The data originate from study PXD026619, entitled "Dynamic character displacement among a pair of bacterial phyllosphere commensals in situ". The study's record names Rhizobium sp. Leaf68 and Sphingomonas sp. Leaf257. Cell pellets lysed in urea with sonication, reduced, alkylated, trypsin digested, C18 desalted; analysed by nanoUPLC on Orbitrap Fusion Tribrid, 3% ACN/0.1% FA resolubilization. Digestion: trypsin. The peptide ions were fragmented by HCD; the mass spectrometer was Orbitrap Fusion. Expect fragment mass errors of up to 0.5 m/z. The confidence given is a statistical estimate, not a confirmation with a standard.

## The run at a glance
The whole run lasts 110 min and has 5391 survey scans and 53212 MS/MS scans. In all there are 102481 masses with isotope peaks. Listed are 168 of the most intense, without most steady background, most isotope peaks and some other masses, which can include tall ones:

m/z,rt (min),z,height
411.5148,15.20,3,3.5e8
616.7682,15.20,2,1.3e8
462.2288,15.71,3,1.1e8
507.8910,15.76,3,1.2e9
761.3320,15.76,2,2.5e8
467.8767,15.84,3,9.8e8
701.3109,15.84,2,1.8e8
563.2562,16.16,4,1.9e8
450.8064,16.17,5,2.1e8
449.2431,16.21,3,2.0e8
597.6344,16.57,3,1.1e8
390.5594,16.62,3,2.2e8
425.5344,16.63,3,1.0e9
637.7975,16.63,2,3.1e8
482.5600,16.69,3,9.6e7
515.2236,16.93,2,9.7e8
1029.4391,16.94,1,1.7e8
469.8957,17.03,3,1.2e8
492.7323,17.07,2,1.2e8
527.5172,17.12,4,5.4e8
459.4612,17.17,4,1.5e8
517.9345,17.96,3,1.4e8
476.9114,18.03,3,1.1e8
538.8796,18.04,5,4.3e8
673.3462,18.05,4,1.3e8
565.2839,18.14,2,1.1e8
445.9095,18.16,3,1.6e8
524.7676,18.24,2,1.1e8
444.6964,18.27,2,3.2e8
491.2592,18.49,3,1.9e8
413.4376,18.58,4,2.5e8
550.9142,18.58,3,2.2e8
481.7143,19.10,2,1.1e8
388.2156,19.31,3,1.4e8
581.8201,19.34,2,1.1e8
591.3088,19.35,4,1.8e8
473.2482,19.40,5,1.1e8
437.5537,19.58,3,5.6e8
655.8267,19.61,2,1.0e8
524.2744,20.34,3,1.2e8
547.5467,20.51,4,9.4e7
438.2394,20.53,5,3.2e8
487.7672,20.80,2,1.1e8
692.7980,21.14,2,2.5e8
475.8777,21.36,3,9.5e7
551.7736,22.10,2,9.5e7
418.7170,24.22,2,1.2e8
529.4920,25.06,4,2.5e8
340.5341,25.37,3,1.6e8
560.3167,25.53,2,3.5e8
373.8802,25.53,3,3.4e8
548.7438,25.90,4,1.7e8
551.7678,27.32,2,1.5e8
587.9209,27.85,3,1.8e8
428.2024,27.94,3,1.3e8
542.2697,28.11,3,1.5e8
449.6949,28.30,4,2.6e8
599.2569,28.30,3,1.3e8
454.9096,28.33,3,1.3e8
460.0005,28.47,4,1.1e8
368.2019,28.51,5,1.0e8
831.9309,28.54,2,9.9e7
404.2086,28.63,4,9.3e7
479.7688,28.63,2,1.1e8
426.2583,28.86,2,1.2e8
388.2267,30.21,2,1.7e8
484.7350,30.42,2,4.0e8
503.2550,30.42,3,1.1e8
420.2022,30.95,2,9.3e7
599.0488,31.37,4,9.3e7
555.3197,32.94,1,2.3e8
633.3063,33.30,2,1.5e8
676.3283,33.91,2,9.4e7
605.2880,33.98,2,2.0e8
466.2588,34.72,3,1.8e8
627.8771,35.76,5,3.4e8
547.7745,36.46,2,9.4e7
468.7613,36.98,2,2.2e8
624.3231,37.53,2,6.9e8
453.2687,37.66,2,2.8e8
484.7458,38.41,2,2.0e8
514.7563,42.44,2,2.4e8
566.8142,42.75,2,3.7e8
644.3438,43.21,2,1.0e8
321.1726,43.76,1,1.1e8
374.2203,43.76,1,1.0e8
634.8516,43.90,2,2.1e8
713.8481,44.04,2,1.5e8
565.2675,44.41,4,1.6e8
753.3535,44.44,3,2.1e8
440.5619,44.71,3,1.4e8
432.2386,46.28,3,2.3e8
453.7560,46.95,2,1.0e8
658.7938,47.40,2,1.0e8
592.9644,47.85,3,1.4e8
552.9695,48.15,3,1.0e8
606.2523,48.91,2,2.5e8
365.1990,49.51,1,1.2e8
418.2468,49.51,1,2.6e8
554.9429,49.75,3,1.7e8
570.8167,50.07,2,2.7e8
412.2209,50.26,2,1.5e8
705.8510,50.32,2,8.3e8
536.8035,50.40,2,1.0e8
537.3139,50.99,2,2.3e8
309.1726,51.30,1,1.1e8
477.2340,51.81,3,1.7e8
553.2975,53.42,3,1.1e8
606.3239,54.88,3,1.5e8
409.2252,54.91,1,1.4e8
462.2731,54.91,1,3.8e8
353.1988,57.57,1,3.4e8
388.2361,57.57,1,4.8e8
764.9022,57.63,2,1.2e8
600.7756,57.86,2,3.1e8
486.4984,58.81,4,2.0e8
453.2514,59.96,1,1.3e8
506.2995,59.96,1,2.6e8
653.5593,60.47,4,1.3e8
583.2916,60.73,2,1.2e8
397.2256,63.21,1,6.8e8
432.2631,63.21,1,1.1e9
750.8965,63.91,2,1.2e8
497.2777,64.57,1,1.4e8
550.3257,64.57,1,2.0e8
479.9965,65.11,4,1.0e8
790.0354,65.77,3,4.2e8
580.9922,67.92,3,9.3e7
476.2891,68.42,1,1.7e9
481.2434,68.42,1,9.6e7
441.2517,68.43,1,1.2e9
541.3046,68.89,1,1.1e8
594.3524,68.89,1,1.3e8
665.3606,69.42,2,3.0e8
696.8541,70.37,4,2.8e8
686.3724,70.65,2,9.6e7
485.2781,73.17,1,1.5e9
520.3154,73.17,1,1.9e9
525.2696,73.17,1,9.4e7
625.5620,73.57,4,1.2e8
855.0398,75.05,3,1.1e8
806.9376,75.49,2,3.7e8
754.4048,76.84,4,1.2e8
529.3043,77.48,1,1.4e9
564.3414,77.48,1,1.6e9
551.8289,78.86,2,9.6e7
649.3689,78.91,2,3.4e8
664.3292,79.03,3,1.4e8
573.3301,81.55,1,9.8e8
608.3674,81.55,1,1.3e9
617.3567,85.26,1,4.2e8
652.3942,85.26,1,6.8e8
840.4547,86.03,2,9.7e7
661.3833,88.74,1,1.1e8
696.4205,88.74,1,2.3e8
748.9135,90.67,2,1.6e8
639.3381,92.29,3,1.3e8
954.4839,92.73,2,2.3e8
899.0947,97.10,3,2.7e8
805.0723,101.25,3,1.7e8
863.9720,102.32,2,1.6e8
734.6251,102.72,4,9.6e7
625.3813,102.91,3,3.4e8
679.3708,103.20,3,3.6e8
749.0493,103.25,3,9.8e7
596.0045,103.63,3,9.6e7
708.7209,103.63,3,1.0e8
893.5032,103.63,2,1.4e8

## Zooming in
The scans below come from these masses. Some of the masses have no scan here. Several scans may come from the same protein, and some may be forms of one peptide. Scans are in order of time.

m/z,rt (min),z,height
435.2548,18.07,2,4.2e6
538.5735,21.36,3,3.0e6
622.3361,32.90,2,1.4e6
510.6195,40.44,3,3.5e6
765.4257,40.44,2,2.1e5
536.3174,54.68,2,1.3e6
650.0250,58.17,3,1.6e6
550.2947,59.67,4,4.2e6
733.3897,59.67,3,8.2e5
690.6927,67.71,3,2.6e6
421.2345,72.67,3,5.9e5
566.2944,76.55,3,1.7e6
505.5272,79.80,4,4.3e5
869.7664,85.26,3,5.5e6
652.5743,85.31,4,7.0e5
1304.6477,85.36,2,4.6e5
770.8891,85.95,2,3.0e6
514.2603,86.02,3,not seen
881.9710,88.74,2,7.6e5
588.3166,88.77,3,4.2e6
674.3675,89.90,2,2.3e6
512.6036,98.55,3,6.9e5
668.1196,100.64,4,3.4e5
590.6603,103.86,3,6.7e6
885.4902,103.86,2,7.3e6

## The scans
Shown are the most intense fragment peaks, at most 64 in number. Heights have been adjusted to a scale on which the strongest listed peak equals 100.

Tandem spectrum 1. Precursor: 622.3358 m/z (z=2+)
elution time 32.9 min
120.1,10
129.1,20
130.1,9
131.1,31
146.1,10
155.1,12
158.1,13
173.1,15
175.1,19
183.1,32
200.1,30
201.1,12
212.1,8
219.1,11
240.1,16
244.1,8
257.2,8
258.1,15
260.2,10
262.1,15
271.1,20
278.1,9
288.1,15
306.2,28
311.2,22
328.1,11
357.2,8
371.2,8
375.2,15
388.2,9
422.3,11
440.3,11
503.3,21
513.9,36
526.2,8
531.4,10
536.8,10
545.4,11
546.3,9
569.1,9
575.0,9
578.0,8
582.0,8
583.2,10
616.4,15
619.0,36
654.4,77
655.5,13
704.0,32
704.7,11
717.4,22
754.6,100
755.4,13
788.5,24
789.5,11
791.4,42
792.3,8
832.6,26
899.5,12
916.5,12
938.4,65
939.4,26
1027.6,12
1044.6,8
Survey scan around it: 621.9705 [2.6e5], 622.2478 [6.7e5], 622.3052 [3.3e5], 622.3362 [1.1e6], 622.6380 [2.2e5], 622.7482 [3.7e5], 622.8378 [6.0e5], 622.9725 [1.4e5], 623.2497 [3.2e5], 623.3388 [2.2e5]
Leading candidate: no confident match

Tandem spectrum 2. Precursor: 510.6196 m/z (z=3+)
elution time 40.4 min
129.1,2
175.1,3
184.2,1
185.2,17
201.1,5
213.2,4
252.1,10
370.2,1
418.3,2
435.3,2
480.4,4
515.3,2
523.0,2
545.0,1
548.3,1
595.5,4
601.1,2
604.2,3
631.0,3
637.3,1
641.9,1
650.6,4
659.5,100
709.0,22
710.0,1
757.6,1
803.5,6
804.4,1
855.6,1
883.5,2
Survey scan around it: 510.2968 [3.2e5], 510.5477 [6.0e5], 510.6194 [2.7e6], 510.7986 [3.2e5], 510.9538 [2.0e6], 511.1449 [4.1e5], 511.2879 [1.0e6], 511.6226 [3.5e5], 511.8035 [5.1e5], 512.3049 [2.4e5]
Leading candidate: IVGATERPASIPYR
Conf.: 0.99
From: Polysaccharide export protein (N4G62_10990, A0ABU5LRJ3, Sphingomonas sanguinis)
Labelled peaks: y12 2+ at 659.5, y13 2+ at 709.0, a2 at 185.2, b3-H2O at 252.1, y7 at 803.5, y10 2+ at 595.5, b2 at 213.2, y8 2+ at 480.4, y12-H2O 2+ at 650.6, y1 at 175.1, y11 2+ at 631.0, y3-NH3 at 418.3, y3 at 435.3, y7 isotope at 804.4

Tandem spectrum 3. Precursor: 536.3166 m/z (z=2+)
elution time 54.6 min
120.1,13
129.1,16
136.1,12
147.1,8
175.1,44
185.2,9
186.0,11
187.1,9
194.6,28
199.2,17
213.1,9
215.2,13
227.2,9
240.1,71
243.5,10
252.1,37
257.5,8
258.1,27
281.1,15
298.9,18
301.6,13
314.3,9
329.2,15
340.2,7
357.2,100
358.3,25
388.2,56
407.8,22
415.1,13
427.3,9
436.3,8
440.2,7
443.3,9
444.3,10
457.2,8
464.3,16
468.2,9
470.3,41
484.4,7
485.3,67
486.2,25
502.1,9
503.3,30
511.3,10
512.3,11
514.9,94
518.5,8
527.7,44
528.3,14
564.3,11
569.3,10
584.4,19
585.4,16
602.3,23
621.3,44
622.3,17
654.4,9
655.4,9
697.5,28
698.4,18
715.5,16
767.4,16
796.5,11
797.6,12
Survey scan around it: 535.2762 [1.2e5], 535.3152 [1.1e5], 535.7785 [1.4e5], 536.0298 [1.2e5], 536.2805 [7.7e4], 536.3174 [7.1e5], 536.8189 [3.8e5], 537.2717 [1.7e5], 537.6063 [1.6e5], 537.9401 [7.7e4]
Leading candidate: RTVLLANER
Conf.: 0.55
Competing matches: QIDLGITRR - 0.20
From: Conjugal transfer protein VirC2 (GUK36_36705, A0A6P0DRR2, Rhizobium leguminosarum), if the peptide is right
Labelled peaks for the leading candidate: b3 at 357.2, b2-H2O at 240.1, y1 at 175.1, precursor-H2O 2+ at 527.7, b4 at 470.3, b2 at 258.1, b3 isotope at 358.3, y5 at 602.3, y7 2+ at 407.8, y6 at 715.5, a1 at 129.1, a3 at 329.2, y5 2+ at 301.6, y7-H2O at 796.5, b6 at 654.4, b3-NH3 at 340.2, b8-H2O 2+ at 440.2

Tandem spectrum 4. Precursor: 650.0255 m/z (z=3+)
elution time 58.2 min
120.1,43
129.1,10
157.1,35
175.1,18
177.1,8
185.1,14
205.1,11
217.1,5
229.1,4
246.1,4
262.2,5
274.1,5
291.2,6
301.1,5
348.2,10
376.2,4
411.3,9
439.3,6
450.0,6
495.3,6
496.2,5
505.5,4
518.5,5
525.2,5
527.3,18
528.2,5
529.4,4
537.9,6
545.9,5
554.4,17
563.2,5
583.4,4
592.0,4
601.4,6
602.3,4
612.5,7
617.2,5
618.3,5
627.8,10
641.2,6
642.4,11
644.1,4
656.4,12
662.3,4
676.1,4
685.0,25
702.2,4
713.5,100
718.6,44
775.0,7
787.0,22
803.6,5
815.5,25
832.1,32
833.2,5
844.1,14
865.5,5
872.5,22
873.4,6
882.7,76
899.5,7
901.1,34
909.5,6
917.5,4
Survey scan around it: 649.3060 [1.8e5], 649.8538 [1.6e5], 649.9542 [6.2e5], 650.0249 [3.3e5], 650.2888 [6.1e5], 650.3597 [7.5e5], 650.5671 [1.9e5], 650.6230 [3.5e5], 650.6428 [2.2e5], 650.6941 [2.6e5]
Leading candidate: AITGGIPRPADGTVDAPLAR
Conf.: 0.99
From: Pseudouridine synthase (NS258_14615, A0A147J6B0, Sphingomonas sanguinis)
Labelled peaks: y18 2+ at 882.7, y14 2+ at 718.6, a2 or y1-H2O at 157.1, y17 2+ at 832.1, y5 at 527.3, y1 at 175.1, b2 at 185.1, y6 at 642.4, y15 2+ at 775.0, y9 at 899.5, b6-H2O at 495.3, y4-NH3 at 439.3, y5 isotope at 528.2, y16 2+ at 803.6, y12 2+ at 592.0, y2 at 246.1

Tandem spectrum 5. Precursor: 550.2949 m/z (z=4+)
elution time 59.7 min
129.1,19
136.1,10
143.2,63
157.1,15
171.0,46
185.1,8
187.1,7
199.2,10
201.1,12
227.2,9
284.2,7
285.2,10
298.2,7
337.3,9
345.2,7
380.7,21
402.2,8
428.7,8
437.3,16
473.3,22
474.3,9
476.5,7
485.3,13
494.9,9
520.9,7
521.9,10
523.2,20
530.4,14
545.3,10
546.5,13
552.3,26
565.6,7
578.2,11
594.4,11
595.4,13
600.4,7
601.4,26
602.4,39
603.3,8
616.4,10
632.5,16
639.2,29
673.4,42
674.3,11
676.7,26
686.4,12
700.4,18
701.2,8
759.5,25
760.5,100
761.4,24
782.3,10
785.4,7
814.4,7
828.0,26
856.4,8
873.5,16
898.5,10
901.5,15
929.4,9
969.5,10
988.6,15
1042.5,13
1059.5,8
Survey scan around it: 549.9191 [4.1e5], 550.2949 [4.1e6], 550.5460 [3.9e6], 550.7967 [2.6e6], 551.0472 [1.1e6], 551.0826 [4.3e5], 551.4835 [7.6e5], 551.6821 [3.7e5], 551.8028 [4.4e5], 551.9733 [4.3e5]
Leading candidate: VAILFHSDQGAADISAEAVRK
Conf.: 0.99
From: SDR family oxidoreductase (N4G62_12520, A0ABU5LSE0, Sphingomonas sanguinis)
Labelled peaks: y7 at 760.5, a2 at 143.2, b2 at 171.0, y6 at 673.4, y5 at 602.4, y16 2+ at 828.0, y15 2+ at 759.5, y7 isotope at 761.4, y4 at 473.3, y1-H2O at 129.1, y8 at 873.5, y8 2+ at 437.3, y9 at 988.6, y17 2+ at 901.5, y10 2+ at 530.4, y6 isotope at 674.3, y12 2+ at 594.4, y2-H2O at 285.2, y9 2+ at 494.9, y4 isotope at 474.3, y6 2+ at 337.3, y3 at 402.2, y10 at 1059.5, y5 isotope at 603.3, b3 at 284.2

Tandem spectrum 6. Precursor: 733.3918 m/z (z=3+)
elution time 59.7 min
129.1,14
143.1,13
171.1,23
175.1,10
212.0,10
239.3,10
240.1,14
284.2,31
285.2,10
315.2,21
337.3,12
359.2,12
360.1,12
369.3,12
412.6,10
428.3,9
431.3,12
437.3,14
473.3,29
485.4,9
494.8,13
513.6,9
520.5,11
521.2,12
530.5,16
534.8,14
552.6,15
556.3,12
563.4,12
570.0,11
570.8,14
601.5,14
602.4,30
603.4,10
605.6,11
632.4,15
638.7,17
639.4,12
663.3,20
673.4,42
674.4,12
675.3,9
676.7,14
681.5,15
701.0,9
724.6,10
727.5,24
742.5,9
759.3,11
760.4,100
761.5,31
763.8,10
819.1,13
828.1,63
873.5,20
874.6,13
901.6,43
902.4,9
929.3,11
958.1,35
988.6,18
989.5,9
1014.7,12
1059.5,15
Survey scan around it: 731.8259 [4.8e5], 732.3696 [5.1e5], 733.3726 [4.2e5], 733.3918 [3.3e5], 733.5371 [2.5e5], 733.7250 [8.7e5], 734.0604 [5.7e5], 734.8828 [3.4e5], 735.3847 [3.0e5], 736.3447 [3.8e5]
The same neutral mass as scan 5, at another charge and at about the same time. Recurring here: scan 5's y8 2+, y9, y9 2+, y10, y10 2+, y15 2+, y16 2+ and y17 2+.
Leading candidate: VAILFHSDQGAADISAEAVRK
Conf.: 0.99
From: SDR family oxidoreductase (N4G62_12520, A0ABU5LSE0, Sphingomonas sanguinis)
Labelled peaks: y7 at 760.4, y16 2+ at 828.1, y17 2+ at 901.6, y6 at 673.4, y18 2+ at 958.1, b3 at 284.2, y7 isotope at 761.5, y5 at 602.4, y4 at 473.3, precursor-H2O 3+ at 727.5, b2 at 171.1, b13 2+ or b6-H2O at 663.3, y8 at 873.5, y9 at 988.6, y10 2+ at 530.5, y10 at 1059.5, b6 at 681.5, b10 2+ at 534.8, y8 2+ at 437.3, y1-H2O at 129.1, y8 isotope at 874.6, a2 at 143.1, y9 2+ at 494.8, y6 isotope at 674.4, a4 at 369.3, y19 2+ at 1014.7, y6 2+ at 337.3, y15 2+ at 759.3, y5 isotope at 603.4, y9 isotope at 989.5

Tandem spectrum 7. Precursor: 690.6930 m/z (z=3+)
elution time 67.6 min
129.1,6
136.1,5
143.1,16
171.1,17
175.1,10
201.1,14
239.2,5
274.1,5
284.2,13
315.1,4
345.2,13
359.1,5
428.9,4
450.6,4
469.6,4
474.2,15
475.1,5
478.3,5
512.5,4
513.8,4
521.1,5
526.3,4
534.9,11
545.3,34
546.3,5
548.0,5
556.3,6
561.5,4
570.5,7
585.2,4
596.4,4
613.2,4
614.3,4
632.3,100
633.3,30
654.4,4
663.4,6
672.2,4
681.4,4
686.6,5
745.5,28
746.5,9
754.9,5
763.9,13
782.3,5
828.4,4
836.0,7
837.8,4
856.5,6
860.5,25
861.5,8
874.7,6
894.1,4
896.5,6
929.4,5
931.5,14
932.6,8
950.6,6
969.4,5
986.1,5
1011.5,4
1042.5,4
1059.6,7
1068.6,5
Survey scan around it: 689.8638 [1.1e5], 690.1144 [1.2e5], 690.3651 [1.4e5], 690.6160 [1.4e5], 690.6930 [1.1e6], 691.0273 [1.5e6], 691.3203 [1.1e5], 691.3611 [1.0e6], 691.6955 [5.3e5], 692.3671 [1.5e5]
Compared with scan 5, this peptide measures about 128.09 Da lighter. The peaks in common include that scan's b2 and b3. Shifted by that mass: that scan's y3 to 274.1 (y2 here), y4 to 345.2 (y3 here), y5 to 474.2 (y4 here), y6 to 545.3 (y5 here), y7 to 632.3 (y6 here).
Leading candidate: VAILFHSDQGAADISAEAVR
Conf.: 0.99
From: SDR family oxidoreductase (N4G62_12520, A0ABU5LSE0, Sphingomonas sanguinis)
Labelled peaks: y6 at 632.3, y5 at 545.3, y6 isotope at 633.3, y7 at 745.5, y8 at 860.5, b2 at 171.1, a2 at 143.1, y4 at 474.2, y9 at 931.5, b3 at 284.2, y3 at 345.2, b10 2+ at 534.9, y1 at 175.1, y7 isotope at 746.5, y8 isotope at 861.5, y9 isotope at 932.6, y11 at 1059.6, b11 2+ at 570.5, y18 2+ at 950.6, y19 2+ at 986.1, y5 isotope at 546.3, b10 at 1068.6, y4 isotope at 475.1, y2 at 274.1, y17 2+ at 894.1, b9 at 1011.5, b6 at 681.4

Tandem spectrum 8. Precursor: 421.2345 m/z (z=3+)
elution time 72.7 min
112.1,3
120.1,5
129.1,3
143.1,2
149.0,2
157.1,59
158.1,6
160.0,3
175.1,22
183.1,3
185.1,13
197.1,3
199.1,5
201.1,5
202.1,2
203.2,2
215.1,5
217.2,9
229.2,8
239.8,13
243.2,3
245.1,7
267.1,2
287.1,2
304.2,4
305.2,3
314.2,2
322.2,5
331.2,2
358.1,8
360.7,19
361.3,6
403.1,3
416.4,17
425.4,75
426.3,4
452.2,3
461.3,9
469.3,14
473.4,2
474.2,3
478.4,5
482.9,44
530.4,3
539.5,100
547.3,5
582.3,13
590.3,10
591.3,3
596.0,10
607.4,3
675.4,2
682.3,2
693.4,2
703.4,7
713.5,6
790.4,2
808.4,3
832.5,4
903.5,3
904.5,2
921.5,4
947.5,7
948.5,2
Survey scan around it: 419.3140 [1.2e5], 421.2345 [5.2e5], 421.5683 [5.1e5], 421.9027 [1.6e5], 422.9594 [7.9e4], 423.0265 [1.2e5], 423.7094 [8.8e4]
Leading candidate: ALLDELEFRR
Conf.: 0.99
From: Pseudouridine synthase (NS258_14615, A0A147J6B0, Sphingomonas sanguinis)
Labelled peaks: y8 2+ at 539.5, y6 2+ at 425.4, a2 or y1-H2O at 157.1, y7 2+ at 482.9, y1 at 175.1, y5 2+ at 360.7, y6-H2O 2+ at 416.4, b2 at 185.1, y3 2+ at 239.8, y4-NH3 at 590.3, y9 2+ at 596.0, y3-NH3 at 461.3, y3 at 478.4, F immonium at 120.1, y4 at 607.4, y4-NH3 isotope at 591.3, y2-NH3 at 314.2, y2 at 331.2

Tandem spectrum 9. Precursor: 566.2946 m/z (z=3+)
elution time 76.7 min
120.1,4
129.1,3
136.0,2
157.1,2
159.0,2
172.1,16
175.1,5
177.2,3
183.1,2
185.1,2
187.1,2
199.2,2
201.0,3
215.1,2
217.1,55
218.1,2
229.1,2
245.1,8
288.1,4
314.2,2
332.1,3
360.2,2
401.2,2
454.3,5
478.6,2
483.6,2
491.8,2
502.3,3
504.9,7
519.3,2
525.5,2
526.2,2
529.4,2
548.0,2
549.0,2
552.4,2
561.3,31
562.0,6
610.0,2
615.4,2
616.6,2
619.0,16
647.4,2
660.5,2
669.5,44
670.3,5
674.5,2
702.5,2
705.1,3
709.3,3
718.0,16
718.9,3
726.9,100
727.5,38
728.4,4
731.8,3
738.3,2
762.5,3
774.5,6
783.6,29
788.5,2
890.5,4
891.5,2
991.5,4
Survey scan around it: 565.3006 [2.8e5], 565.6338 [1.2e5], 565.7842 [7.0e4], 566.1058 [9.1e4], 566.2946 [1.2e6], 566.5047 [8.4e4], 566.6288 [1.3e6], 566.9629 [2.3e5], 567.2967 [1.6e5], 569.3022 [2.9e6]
Leading candidate: MIDTDLTGAFLTSRR
Conf.: 0.99
From: SDR family oxidoreductase (N4G62_12520, A0ABU5LSE0, Sphingomonas sanguinis)
Labelled peaks: y13 2+ at 726.9, a2 at 217.1, y12 2+ at 669.5, y10 2+ at 561.3, y14 2+ at 783.6, y13-H2O 2+ at 718.0, y11 2+ at 619.0, b2 at 245.1, y9 2+ at 504.9, y8 2+ at 454.3, y1 at 175.1, y9-NH3 at 991.5, F immonium at 120.1, a3 at 332.1, y4-NH3 at 502.3, y5-NH3 at 615.4, y4 at 519.3

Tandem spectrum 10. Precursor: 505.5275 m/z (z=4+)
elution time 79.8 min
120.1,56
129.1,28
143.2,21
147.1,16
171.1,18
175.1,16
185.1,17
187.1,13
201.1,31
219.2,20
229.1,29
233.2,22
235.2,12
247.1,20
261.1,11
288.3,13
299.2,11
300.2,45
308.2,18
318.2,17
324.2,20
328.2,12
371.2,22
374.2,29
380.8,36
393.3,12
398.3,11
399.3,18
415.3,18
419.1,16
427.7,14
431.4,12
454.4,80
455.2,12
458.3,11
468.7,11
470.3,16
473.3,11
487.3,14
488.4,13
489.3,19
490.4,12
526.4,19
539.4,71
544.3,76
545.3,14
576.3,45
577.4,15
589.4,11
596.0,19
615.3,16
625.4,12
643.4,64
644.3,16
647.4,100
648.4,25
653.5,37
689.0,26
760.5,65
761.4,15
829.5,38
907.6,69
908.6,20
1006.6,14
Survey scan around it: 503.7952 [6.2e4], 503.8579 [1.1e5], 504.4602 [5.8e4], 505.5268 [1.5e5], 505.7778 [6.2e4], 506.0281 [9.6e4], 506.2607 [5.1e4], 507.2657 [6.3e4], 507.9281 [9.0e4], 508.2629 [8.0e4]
Leading candidate: AGKASEVADLAVFLASDKAR
Conf.: 0.99
From: SDR family oxidoreductase (N4G62_12520, A0ABU5LSE0, Sphingomonas sanguinis)
Labelled peaks: y6 at 647.4, y8 2+ at 454.4, b6 at 544.3, y10 2+ at 539.4, y8 at 907.6, y7 at 760.5, b7 at 643.4, F immonium at 120.1, y5 at 576.3, b9 at 829.5, y12 2+ at 653.5, y7 2+ at 380.8, y3 at 374.2, y2-NH3 or a3 at 229.1, b2 at 129.1, y13 2+ at 689.0, y6 isotope at 648.4, y8 isotope at 908.6, y6 2+ at 324.2, y11 2+ at 596.0, y4 at 489.3, b5 at 415.3, b7 isotope at 644.3, y1 at 175.1, y7 isotope at 761.4, y5 isotope at 577.4, b6 isotope at 545.3, y9 at 1006.6, b7-H2O at 625.4, b4 at 328.2, b5-NH3 at 398.3

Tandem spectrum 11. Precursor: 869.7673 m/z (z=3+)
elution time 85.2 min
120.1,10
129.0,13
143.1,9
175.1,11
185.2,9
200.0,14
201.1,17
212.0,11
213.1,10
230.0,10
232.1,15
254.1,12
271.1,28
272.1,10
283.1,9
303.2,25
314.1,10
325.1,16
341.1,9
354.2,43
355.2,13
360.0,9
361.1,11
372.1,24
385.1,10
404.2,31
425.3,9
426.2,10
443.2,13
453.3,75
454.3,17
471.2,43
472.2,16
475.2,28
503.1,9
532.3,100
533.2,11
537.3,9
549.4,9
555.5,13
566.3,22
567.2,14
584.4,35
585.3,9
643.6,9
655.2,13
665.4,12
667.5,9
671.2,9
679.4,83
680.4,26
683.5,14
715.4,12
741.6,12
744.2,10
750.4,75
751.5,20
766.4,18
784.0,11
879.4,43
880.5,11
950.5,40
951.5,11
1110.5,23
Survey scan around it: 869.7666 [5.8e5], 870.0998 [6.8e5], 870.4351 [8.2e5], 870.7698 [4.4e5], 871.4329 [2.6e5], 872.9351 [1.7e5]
Leading candidate: AAQTVIVTGAESGIGAAC[Carbamidomethyl]AEAFGATGAR
Conf.: 0.99
From: SDR family oxidoreductase (N4G62_12520, A0ABU5LSE0, Sphingomonas sanguinis)
Labelled peaks: y6 at 532.3, y7 at 679.4, y8 at 750.4, b5-H2O at 453.3, b4-H2O at 354.2, b5 at 471.2, y9 at 879.4, y10 at 950.5, b6 at 584.4, y4 at 404.2, y5 at 475.2, b3 at 271.1, y7 isotope at 680.4, y3 at 303.2, b4 at 372.1, y11 at 1110.5, b6-H2O at 566.3, y8 isotope at 751.5, b5-H2O isotope at 454.3, b5 isotope at 472.2, b7 at 683.5, a5 at 443.2, y14 2+ at 655.2, b3-NH3 at 254.1, b7-H2O at 665.4, y17 2+ at 784.0, y10 isotope at 951.5, y6 isotope at 533.2, y1 at 175.1, y9 isotope at 880.5, F immonium at 120.1, b6 isotope at 585.3, b2 at 143.1

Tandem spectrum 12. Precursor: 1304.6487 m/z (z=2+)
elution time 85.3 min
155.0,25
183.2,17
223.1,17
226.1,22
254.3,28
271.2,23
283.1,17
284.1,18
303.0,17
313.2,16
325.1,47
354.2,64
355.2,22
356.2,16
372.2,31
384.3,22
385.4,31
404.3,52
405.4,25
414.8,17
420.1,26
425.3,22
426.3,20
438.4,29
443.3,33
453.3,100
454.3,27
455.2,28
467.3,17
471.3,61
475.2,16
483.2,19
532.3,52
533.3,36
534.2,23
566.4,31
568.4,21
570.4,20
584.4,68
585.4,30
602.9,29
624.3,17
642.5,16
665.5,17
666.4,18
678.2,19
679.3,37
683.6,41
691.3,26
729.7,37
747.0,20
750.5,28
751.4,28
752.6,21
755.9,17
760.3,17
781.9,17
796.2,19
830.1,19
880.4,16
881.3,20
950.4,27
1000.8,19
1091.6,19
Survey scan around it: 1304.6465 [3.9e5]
Leading candidate: AAQTVIVTGAESGIGAAC[Carbamidomethyl]AEAFGATGAR selected as M+1
Conf.: 0.90
From: SDR family oxidoreductase (N4G62_12520, A0ABU5LSE0, Sphingomonas sanguinis)
Labelled peaks: b5-H2O at 453.3, b6 at 584.4, b4-H2O at 354.2, b5 at 471.3, y4 at 404.3, y6 at 532.3, b7 at 683.6, y7 at 679.3, a5 at 443.3, b4 at 372.2, b6-H2O at 566.4, b6 isotope at 585.4, y8 at 750.5, y10 at 950.4, b3 at 271.2, b7-NH3 at 666.4, y5 at 475.2

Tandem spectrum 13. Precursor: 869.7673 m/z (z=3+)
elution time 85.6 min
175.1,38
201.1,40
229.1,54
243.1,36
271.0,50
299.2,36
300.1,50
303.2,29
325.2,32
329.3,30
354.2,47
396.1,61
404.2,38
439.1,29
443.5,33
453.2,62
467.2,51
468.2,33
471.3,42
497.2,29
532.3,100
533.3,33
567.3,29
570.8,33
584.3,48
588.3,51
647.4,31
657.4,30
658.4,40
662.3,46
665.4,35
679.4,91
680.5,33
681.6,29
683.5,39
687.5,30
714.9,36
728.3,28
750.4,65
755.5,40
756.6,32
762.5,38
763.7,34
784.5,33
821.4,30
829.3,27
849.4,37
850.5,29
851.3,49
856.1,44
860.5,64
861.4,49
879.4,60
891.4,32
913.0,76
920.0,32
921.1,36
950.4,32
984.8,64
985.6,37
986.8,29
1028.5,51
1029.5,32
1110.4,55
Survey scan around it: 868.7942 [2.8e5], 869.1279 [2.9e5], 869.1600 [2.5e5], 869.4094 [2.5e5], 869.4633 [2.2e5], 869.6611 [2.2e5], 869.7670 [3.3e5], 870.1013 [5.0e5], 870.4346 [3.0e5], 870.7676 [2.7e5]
The same precursor as scan 11 and at about the same time. The peaks in common include that scan's y3, y4, y6, y7, y8, y9, y10 and y11.
Leading candidate: AAQTVIVTGAESGIGAAC[Carbamidomethyl]AEAFGATGAR
Conf.: 0.99
From: SDR family oxidoreductase (N4G62_12520, A0ABU5LSE0, Sphingomonas sanguinis)
Labelled peaks: y6 at 532.3, y7 at 679.4, y8 at 750.4, y9 at 879.4, y11 at 1110.4, b6 at 584.3, b5 at 471.3, y4 at 404.2, y1 at 175.1, a3 at 243.1, y6 isotope at 533.3, y7 isotope at 680.5, y10 at 950.4, b6-NH3 at 567.3, y3 at 303.2, b18 2+ at 829.3

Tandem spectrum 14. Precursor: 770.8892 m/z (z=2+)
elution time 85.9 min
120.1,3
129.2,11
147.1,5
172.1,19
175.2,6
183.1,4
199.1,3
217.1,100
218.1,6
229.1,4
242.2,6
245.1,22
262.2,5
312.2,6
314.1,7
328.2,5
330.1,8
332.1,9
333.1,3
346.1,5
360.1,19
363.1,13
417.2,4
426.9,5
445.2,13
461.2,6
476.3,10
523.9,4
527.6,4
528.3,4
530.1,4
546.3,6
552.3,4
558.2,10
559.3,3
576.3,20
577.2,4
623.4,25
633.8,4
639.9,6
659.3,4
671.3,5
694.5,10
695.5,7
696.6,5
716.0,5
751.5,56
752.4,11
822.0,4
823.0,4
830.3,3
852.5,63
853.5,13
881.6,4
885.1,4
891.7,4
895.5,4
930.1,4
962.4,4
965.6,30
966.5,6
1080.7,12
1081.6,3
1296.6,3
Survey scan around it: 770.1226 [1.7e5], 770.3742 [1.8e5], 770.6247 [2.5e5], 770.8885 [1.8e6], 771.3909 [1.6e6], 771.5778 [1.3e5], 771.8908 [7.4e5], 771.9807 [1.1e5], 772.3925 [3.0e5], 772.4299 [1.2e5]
Compared with scan 9, this peptide measures about 156.10 Da lighter. Shared peaks include that scan's b2 and y1. Moved by the same mass, divided by the ion's charge: scan 9's y4 to 363.1 (y3 here), y9 2+ to 426.9 (y8 2+ here).
Leading candidate: MIDTDLTGAFLTSR
Conf.: 0.99
From: SDR family oxidoreductase (N4G62_12520, A0ABU5LSE0, Sphingomonas sanguinis)
Labelled peaks: a2 at 217.1, y8 at 852.5, y7 at 751.5, y9 at 965.6, y5 at 623.4, b2 at 245.1, b5 at 576.3, b3 at 360.1, y3 at 363.1, y8 isotope at 853.5, y10 at 1080.7, y7 isotope at 752.4, b5-H2O at 558.2, y6 at 694.5, y4 at 476.3, a3 at 332.1, b4 at 461.2, y1 at 175.2, y9 isotope at 966.5, y3-NH3 at 346.1, b6-H2O at 671.3, y2 at 262.2, y8 2+ at 426.9, b5 isotope at 577.2, b5-H2O isotope at 559.3, y12 at 1296.6, F immonium at 120.1, y10 isotope at 1081.6

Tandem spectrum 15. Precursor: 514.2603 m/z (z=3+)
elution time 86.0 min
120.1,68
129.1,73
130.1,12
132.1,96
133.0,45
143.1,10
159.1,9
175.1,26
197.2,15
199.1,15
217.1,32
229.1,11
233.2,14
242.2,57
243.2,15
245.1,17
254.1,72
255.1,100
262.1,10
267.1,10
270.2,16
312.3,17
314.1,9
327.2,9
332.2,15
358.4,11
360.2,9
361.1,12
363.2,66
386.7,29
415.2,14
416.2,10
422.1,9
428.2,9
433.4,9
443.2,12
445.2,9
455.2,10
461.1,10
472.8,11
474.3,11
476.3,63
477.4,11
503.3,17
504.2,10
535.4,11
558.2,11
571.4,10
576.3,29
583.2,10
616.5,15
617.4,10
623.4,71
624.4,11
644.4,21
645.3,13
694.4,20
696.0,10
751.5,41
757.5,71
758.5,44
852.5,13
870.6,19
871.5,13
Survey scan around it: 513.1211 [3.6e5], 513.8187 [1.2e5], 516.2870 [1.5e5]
The same neutral mass as scan 14, in a different charge state and at about the same time. The peaks in common include that scan's y1, y2, y3, y4, y5, y6, y7 and y8.
Leading candidate: MIDTDLTGAFLTSR
Conf.: 0.99
From: SDR family oxidoreductase (N4G62_12520, A0ABU5LSE0, Sphingomonas sanguinis)
Labelled peaks: y5 at 623.4, F immonium at 120.1, y3 at 363.2, y4 at 476.3, y7 at 751.5, a2 at 217.1, b5 at 576.3, y1 at 175.1, y6 at 694.4, y5 2+ at 312.3, b2 at 245.1, a3 at 332.2, b8-H2O 2+ at 415.2, y8 at 852.5, b4-H2O at 443.2, b5-H2O at 558.2, y4 isotope at 477.4, y5 isotope at 624.4, y2 at 262.1, b3 at 360.2

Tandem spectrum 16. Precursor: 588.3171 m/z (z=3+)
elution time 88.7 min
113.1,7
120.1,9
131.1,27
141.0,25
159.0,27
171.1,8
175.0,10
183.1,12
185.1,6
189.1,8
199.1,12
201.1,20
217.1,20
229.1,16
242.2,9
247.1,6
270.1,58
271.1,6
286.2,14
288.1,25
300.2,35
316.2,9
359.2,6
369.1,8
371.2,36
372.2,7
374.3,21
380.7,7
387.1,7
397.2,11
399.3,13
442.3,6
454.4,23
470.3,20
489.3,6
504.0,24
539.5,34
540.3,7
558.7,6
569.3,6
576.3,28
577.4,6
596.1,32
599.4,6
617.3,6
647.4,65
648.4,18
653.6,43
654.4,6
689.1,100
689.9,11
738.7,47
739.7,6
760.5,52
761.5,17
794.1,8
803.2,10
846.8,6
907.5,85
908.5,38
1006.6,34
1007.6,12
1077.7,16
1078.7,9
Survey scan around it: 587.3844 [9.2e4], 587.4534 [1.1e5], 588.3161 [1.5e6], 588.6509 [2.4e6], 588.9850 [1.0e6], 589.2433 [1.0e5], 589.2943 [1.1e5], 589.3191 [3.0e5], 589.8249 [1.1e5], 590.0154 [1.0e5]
Relative to scan 10, this peptide measures about 256.15 Da lighter. Shared peaks include that scan's y7 2+, y8, y8 2+, y9, y10 2+, y11 2+, y12 2+ and y13 2+. Moved by the same mass: scan 10's b5 to 159.0 (b2 here), b6 to 288.1 (b3 here), b7 to 387.1 (b4 here).
Leading candidate: ASEVADLAVFLASDKAR
Conf.: 0.99
From: SDR family oxidoreductase (N4G62_12520, A0ABU5LSE0, Sphingomonas sanguinis)
Labelled peaks: y13 2+ at 689.1, y8 at 907.5, y6 at 647.4, b3-H2O at 270.1, y7 at 760.5, y14 2+ at 738.7, y12 2+ at 653.6, y8 isotope at 908.5, y9 at 1006.6, y10 2+ at 539.5, y11 2+ at 596.1, y5 at 576.3, b2 at 159.0, a2 at 131.1, b3 at 288.1, b2-H2O at 141.0, y9 2+ at 504.0, y8 2+ at 454.4, y3 at 374.3, y6 isotope at 648.4, y7 isotope at 761.5, y10 at 1077.7, y2-NH3 at 229.1, y9 isotope at 1007.6, y1 at 175.0, y15 2+ at 803.2, F immonium at 120.1, y10 isotope at 1078.7, y15-H2O 2+ at 794.1, b4-H2O at 369.1, b4 at 387.1, y7 2+ at 380.7, y16 2+ at 846.8, y5 isotope at 577.4, y4 at 489.3, a4 at 359.2

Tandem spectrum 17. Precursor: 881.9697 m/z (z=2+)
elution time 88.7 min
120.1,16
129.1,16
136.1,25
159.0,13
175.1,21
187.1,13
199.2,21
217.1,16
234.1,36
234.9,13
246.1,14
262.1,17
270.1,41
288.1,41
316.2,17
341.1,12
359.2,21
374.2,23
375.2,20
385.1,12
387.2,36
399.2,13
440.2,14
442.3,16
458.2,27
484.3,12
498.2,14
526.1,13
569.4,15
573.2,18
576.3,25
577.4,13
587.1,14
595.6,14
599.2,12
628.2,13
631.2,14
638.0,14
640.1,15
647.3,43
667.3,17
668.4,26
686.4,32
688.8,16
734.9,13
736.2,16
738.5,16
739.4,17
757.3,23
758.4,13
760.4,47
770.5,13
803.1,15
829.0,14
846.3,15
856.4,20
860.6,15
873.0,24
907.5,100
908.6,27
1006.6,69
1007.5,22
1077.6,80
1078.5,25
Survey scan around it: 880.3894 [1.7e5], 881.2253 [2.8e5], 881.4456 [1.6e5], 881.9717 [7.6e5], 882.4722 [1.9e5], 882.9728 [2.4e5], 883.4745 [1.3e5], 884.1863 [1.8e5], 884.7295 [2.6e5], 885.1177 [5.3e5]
Same neutral mass as scan 16, in a different charge state and at about the same time. Shared peaks include that scan's y5, y6, y7, y8, y9, y10, y14 2+ and y15 2+.
Leading candidate: ASEVADLAVFLASDKAR
Conf.: 0.99
From: SDR family oxidoreductase (N4G62_12520, A0ABU5LSE0, Sphingomonas sanguinis)
Labelled peaks: y8 at 907.5, y10 at 1077.6, y9 at 1006.6, y7 at 760.4, y6 at 647.3, b3 at 288.1, b3-H2O at 270.1, b4 at 387.2, b7 at 686.4, y8 isotope at 908.6, b5 at 458.2, b7-H2O at 668.4, y10 isotope at 1078.5, y5 at 576.3, precursor-H2O 2+ at 873.0, y3 at 374.2, b8 at 757.3, y9 isotope at 1007.5, y1 at 175.1, a4 at 359.2, b9 at 856.4, b6 at 573.2, b8-H2O at 739.4, y14 2+ at 738.5, F immonium at 120.1, y15 2+ at 803.1, b5-H2O at 440.2, y2 at 246.1, b8 isotope at 758.4, b2 at 159.0

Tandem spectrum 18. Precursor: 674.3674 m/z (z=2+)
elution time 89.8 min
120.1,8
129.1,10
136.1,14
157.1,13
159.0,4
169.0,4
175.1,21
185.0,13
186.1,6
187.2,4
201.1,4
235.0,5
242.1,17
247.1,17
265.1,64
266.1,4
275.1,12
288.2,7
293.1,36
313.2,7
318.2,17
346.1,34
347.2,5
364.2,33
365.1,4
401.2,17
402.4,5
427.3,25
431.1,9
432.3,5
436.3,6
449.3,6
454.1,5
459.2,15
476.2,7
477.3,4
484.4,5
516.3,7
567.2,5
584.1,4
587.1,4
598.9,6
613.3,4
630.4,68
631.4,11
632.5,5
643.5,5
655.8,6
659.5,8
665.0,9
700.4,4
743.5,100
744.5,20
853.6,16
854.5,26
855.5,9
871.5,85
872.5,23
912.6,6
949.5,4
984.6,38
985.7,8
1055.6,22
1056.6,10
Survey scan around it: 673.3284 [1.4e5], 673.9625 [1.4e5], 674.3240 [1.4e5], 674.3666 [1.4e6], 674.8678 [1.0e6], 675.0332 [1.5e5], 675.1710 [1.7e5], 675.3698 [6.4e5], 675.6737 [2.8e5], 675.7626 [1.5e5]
Leading candidate: EYALQINDLLR
Conf.: 0.99
From: Polysaccharide export protein (N4G62_10990, A0ABU5LRJ3, Sphingomonas sanguinis)
Labelled peaks: y6 at 743.5, y7 at 871.5, y5 at 630.4, a2 at 265.1, y8 at 984.6, b2 at 293.1, b3-H2O at 346.1, b3 at 364.2, y7-NH3 at 854.5, y7-H2O 2+ at 427.3, y7 isotope at 872.5, y9 at 1055.6, y1 at 175.1, y6 isotope at 744.5, y3 at 401.2, y7-H2O at 853.6, b4-H2O at 459.2, Y immonium at 136.1, y1-H2O at 157.1, b2-H2O at 275.1, y5 isotope at 631.4, y9 isotope at 1056.6, y7-NH3 isotope at 855.5, y8 isotope at 985.7, y4 at 516.3, y2 at 288.2, a4 at 449.3, y7 2+ at 436.3, y3 isotope at 402.4, b6-H2O at 700.4, b3 isotope at 365.1, b4 at 477.3, y5-NH3 at 613.3

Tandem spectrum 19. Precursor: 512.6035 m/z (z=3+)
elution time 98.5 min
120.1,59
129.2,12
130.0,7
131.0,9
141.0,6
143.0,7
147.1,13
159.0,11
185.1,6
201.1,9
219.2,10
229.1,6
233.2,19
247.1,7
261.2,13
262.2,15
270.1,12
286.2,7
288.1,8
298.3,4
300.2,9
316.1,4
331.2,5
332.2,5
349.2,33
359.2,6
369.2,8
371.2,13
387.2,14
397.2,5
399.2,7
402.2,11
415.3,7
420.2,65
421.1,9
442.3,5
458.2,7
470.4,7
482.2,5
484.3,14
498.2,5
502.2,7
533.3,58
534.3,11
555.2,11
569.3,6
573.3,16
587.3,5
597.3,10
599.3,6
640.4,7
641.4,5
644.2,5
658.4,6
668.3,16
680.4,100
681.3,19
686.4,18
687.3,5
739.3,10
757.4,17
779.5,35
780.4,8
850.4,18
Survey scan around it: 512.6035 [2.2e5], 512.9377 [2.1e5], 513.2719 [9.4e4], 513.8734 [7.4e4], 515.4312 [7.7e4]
Relative to scan 17, the neutral mass is about 227.14 Da lighter. Recurring here: scan 17's b2, b3, b4, b5, b6, b7 and b8. Moved by the same mass: that scan's y3 to 147.1 (y1 here), y5 to 349.2 (y3 here), y6 to 420.2 (y4 here), y7 to 533.3 (y5 here), y8 to 680.4 (y6 here).
Leading candidate: ASEVADLAVFLASDK
Conf.: 0.99
From: SDR family oxidoreductase (N4G62_12520, A0ABU5LSE0, Sphingomonas sanguinis)
Labelled peaks: y6 at 680.4, y4 at 420.2, F immonium at 120.1, y5 at 533.3, y7 at 779.5, y3 at 349.2, y6 isotope at 681.3, y8 at 850.4, b7 at 686.4, b8 at 757.4, b6 at 573.3, b7-H2O at 668.3, y2 at 262.2, b4 at 387.2, y1 at 147.1, b3-H2O at 270.1, y1-H2O at 129.2, y5 isotope at 534.3, y4-H2O at 402.2, b2 at 159.0, b6-H2O at 555.2, b8-H2O at 739.3, a2 at 131.0, y4 isotope at 421.1, b3 at 288.1, b4-H2O at 369.2, y7 isotope at 780.4, b5 at 458.2, a4 at 359.2, y3-NH3 at 332.2, y3-H2O at 331.2, y9 2+ at 482.2, b7 isotope at 687.3

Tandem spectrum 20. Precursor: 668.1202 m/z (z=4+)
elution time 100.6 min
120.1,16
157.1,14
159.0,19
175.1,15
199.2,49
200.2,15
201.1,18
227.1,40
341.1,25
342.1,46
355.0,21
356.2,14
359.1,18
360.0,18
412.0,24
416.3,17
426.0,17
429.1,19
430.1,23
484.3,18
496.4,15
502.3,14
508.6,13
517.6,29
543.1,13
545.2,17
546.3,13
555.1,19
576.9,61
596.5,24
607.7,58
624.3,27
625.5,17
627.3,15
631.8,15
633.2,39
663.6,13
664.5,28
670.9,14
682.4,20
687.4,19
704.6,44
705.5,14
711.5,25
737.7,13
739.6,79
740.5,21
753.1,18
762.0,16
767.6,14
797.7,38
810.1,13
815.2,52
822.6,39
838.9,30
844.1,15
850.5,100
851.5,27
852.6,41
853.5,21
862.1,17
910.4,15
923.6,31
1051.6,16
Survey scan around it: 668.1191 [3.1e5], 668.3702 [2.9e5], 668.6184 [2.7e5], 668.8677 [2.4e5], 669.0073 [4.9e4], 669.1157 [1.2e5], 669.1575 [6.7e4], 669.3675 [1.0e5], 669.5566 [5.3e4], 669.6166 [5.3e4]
Leading candidate: LLLRPAWPEDAAALTQAIGHEAVAR
Conf.: 0.99
From: GNAT family N-acetyltransferase (N4G62_08085, A0ABU5LPX7, Sphingomonas sanguinis)
Labelled peaks: b7 at 850.5, y7 at 739.6, y11 2+ at 576.9, y18 3+ at 607.7, y23 3+ at 815.2, a2 at 199.2, y6 2+ at 342.1, y14 2+ at 704.6, y8 at 852.6, b2 at 227.1, y12 2+ at 633.2, y16 2+ at 797.7, y9 at 923.6, b6 at 664.5, b7 isotope at 851.5, b10 2+ at 596.5, y7 isotope at 740.5, y8 isotope at 853.5, y6 at 682.4, W immonium at 159.0, y4 at 416.3, y17 2+ at 862.1, y5 at 545.2, b7 2+ at 426.0, y10 at 1051.6, y18 2+ at 910.4, b4 at 496.4, y1 at 175.1, b15 2+ at 810.1

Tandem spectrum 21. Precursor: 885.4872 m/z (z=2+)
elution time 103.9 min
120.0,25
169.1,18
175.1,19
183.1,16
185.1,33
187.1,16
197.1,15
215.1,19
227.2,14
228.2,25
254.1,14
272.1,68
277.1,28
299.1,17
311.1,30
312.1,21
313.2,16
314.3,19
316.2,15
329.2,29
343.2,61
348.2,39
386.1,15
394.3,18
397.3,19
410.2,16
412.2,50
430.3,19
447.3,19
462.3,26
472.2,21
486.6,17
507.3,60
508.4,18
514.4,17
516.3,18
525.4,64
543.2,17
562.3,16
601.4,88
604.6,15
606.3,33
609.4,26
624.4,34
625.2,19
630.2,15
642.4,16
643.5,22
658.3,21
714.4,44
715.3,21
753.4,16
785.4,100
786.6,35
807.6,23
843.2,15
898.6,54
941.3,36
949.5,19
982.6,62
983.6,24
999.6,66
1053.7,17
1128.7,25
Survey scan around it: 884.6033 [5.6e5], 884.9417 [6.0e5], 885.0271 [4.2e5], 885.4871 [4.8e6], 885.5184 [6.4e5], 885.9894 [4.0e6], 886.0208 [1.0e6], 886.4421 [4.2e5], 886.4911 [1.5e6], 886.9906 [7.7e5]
Leading candidate: GGLTTLVETLAIEEAPR
Conf.: 0.99
From: SDR family oxidoreductase (N4G62_12520, A0ABU5LSE0, Sphingomonas sanguinis)
Labelled peaks: y7 at 785.4, y5 at 601.4, y2 at 272.1, y9 at 999.6, b6-H2O at 525.4, y3 at 343.2, y8 at 898.6, b5-H2O at 412.2, y6 at 714.4, y7 isotope at 786.6, b7-H2O at 624.4, b4-H2O at 311.1, b4 at 329.2, b3 at 228.2, y10 at 1128.7, y4 at 472.2, y6 isotope at 715.3, b5 at 430.3, y1 at 175.1, b6 at 543.2, b7 at 642.4, b8-H2O at 753.4, y2-H2O at 254.1

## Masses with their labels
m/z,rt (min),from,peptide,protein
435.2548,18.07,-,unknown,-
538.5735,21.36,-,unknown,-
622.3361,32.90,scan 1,unknown,-
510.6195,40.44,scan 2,IVGATERPASIPYR,Polysaccharide export protein (A0ABU5LRJ3)
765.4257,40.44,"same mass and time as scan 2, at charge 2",IVGATERPASIPYR,Polysaccharide export protein (A0ABU5LRJ3)
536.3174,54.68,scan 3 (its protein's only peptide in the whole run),RTVLLANER (uncertain),"Conjugal transfer protein VirC2 (A0A6P0DRR2), if the peptide is right (rests on one peptide)"
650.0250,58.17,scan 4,AITGGIPRPADGTVDAPLAR,Pseudouridine synthase (A0A147J6B0)
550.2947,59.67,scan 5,VAILFHSDQGAADISAEAVRK,SDR family oxidoreductase (A0ABU5LSE0)
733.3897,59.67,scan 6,VAILFHSDQGAADISAEAVRK,SDR family oxidoreductase (A0ABU5LSE0)
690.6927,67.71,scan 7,VAILFHSDQGAADISAEAVR,SDR family oxidoreductase (A0ABU5LSE0)
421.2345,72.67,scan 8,ALLDELEFRR,Pseudouridine synthase (A0A147J6B0)
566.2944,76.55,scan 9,MIDTDLTGAFLTSRR,SDR family oxidoreductase (A0ABU5LSE0)
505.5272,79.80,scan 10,AGKASEVADLAVFLASDKAR,SDR family oxidoreductase (A0ABU5LSE0)
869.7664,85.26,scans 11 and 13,AAQTVIVTGAESGIGAAC[Carbamidomethyl]AEAFGATGAR,SDR family oxidoreductase (A0ABU5LSE0)
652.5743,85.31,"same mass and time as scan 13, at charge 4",AAQTVIVTGAESGIGAAC[Carbamidomethyl]AEAFGATGAR,SDR family oxidoreductase (A0ABU5LSE0)
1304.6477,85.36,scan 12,AAQTVIVTGAESGIGAAC[Carbamidomethyl]AEAFGATGAR selected as M+1,SDR family oxidoreductase (A0ABU5LSE0)
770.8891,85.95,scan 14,MIDTDLTGAFLTSR,SDR family oxidoreductase (A0ABU5LSE0)
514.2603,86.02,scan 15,MIDTDLTGAFLTSR,SDR family oxidoreductase (A0ABU5LSE0)
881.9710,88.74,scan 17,ASEVADLAVFLASDKAR,SDR family oxidoreductase (A0ABU5LSE0)
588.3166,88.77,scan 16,ASEVADLAVFLASDKAR,SDR family oxidoreductase (A0ABU5LSE0)
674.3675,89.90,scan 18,EYALQINDLLR,Polysaccharide export protein (A0ABU5LRJ3)
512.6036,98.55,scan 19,ASEVADLAVFLASDK,SDR family oxidoreductase (A0ABU5LSE0)
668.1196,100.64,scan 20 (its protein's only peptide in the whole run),LLLRPAWPEDAAALTQAIGHEAVAR,GNAT family N-acetyltransferase (A0ABU5LPX7) (rests on one peptide)
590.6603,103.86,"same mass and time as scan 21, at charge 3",GGLTTLVETLAIEEAPR,SDR family oxidoreductase (A0ABU5LSE0)
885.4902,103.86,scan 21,GGLTTLVETLAIEEAPR,SDR family oxidoreductase (A0ABU5LSE0)

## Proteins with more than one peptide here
- Scans 2 and 18: 2 peptides of Polysaccharide export protein (N4G62_10990, A0ABU5LRJ3, Sphingomonas sanguinis). These scans cover residues 128-141 and 179-189 of its 212 residues.
- Scans 4 and 8: 2 peptides of Pseudouridine synthase (NS258_14615, A0A147J6B0, Sphingomonas sanguinis). These scans cover residues 178-197 and 268-277 of its 315 residues.
- Scans 5, 6, 7, 9, 10, 11, 12, 13, 14, 15, 16, 17, 19 and 21: 9 peptides of SDR family oxidoreductase (N4G62_12520, A0ABU5LSE0, Sphingomonas sanguinis). These scans cover residues 2-50, 109-123, 160-176 and 215-234 of its 255 residues.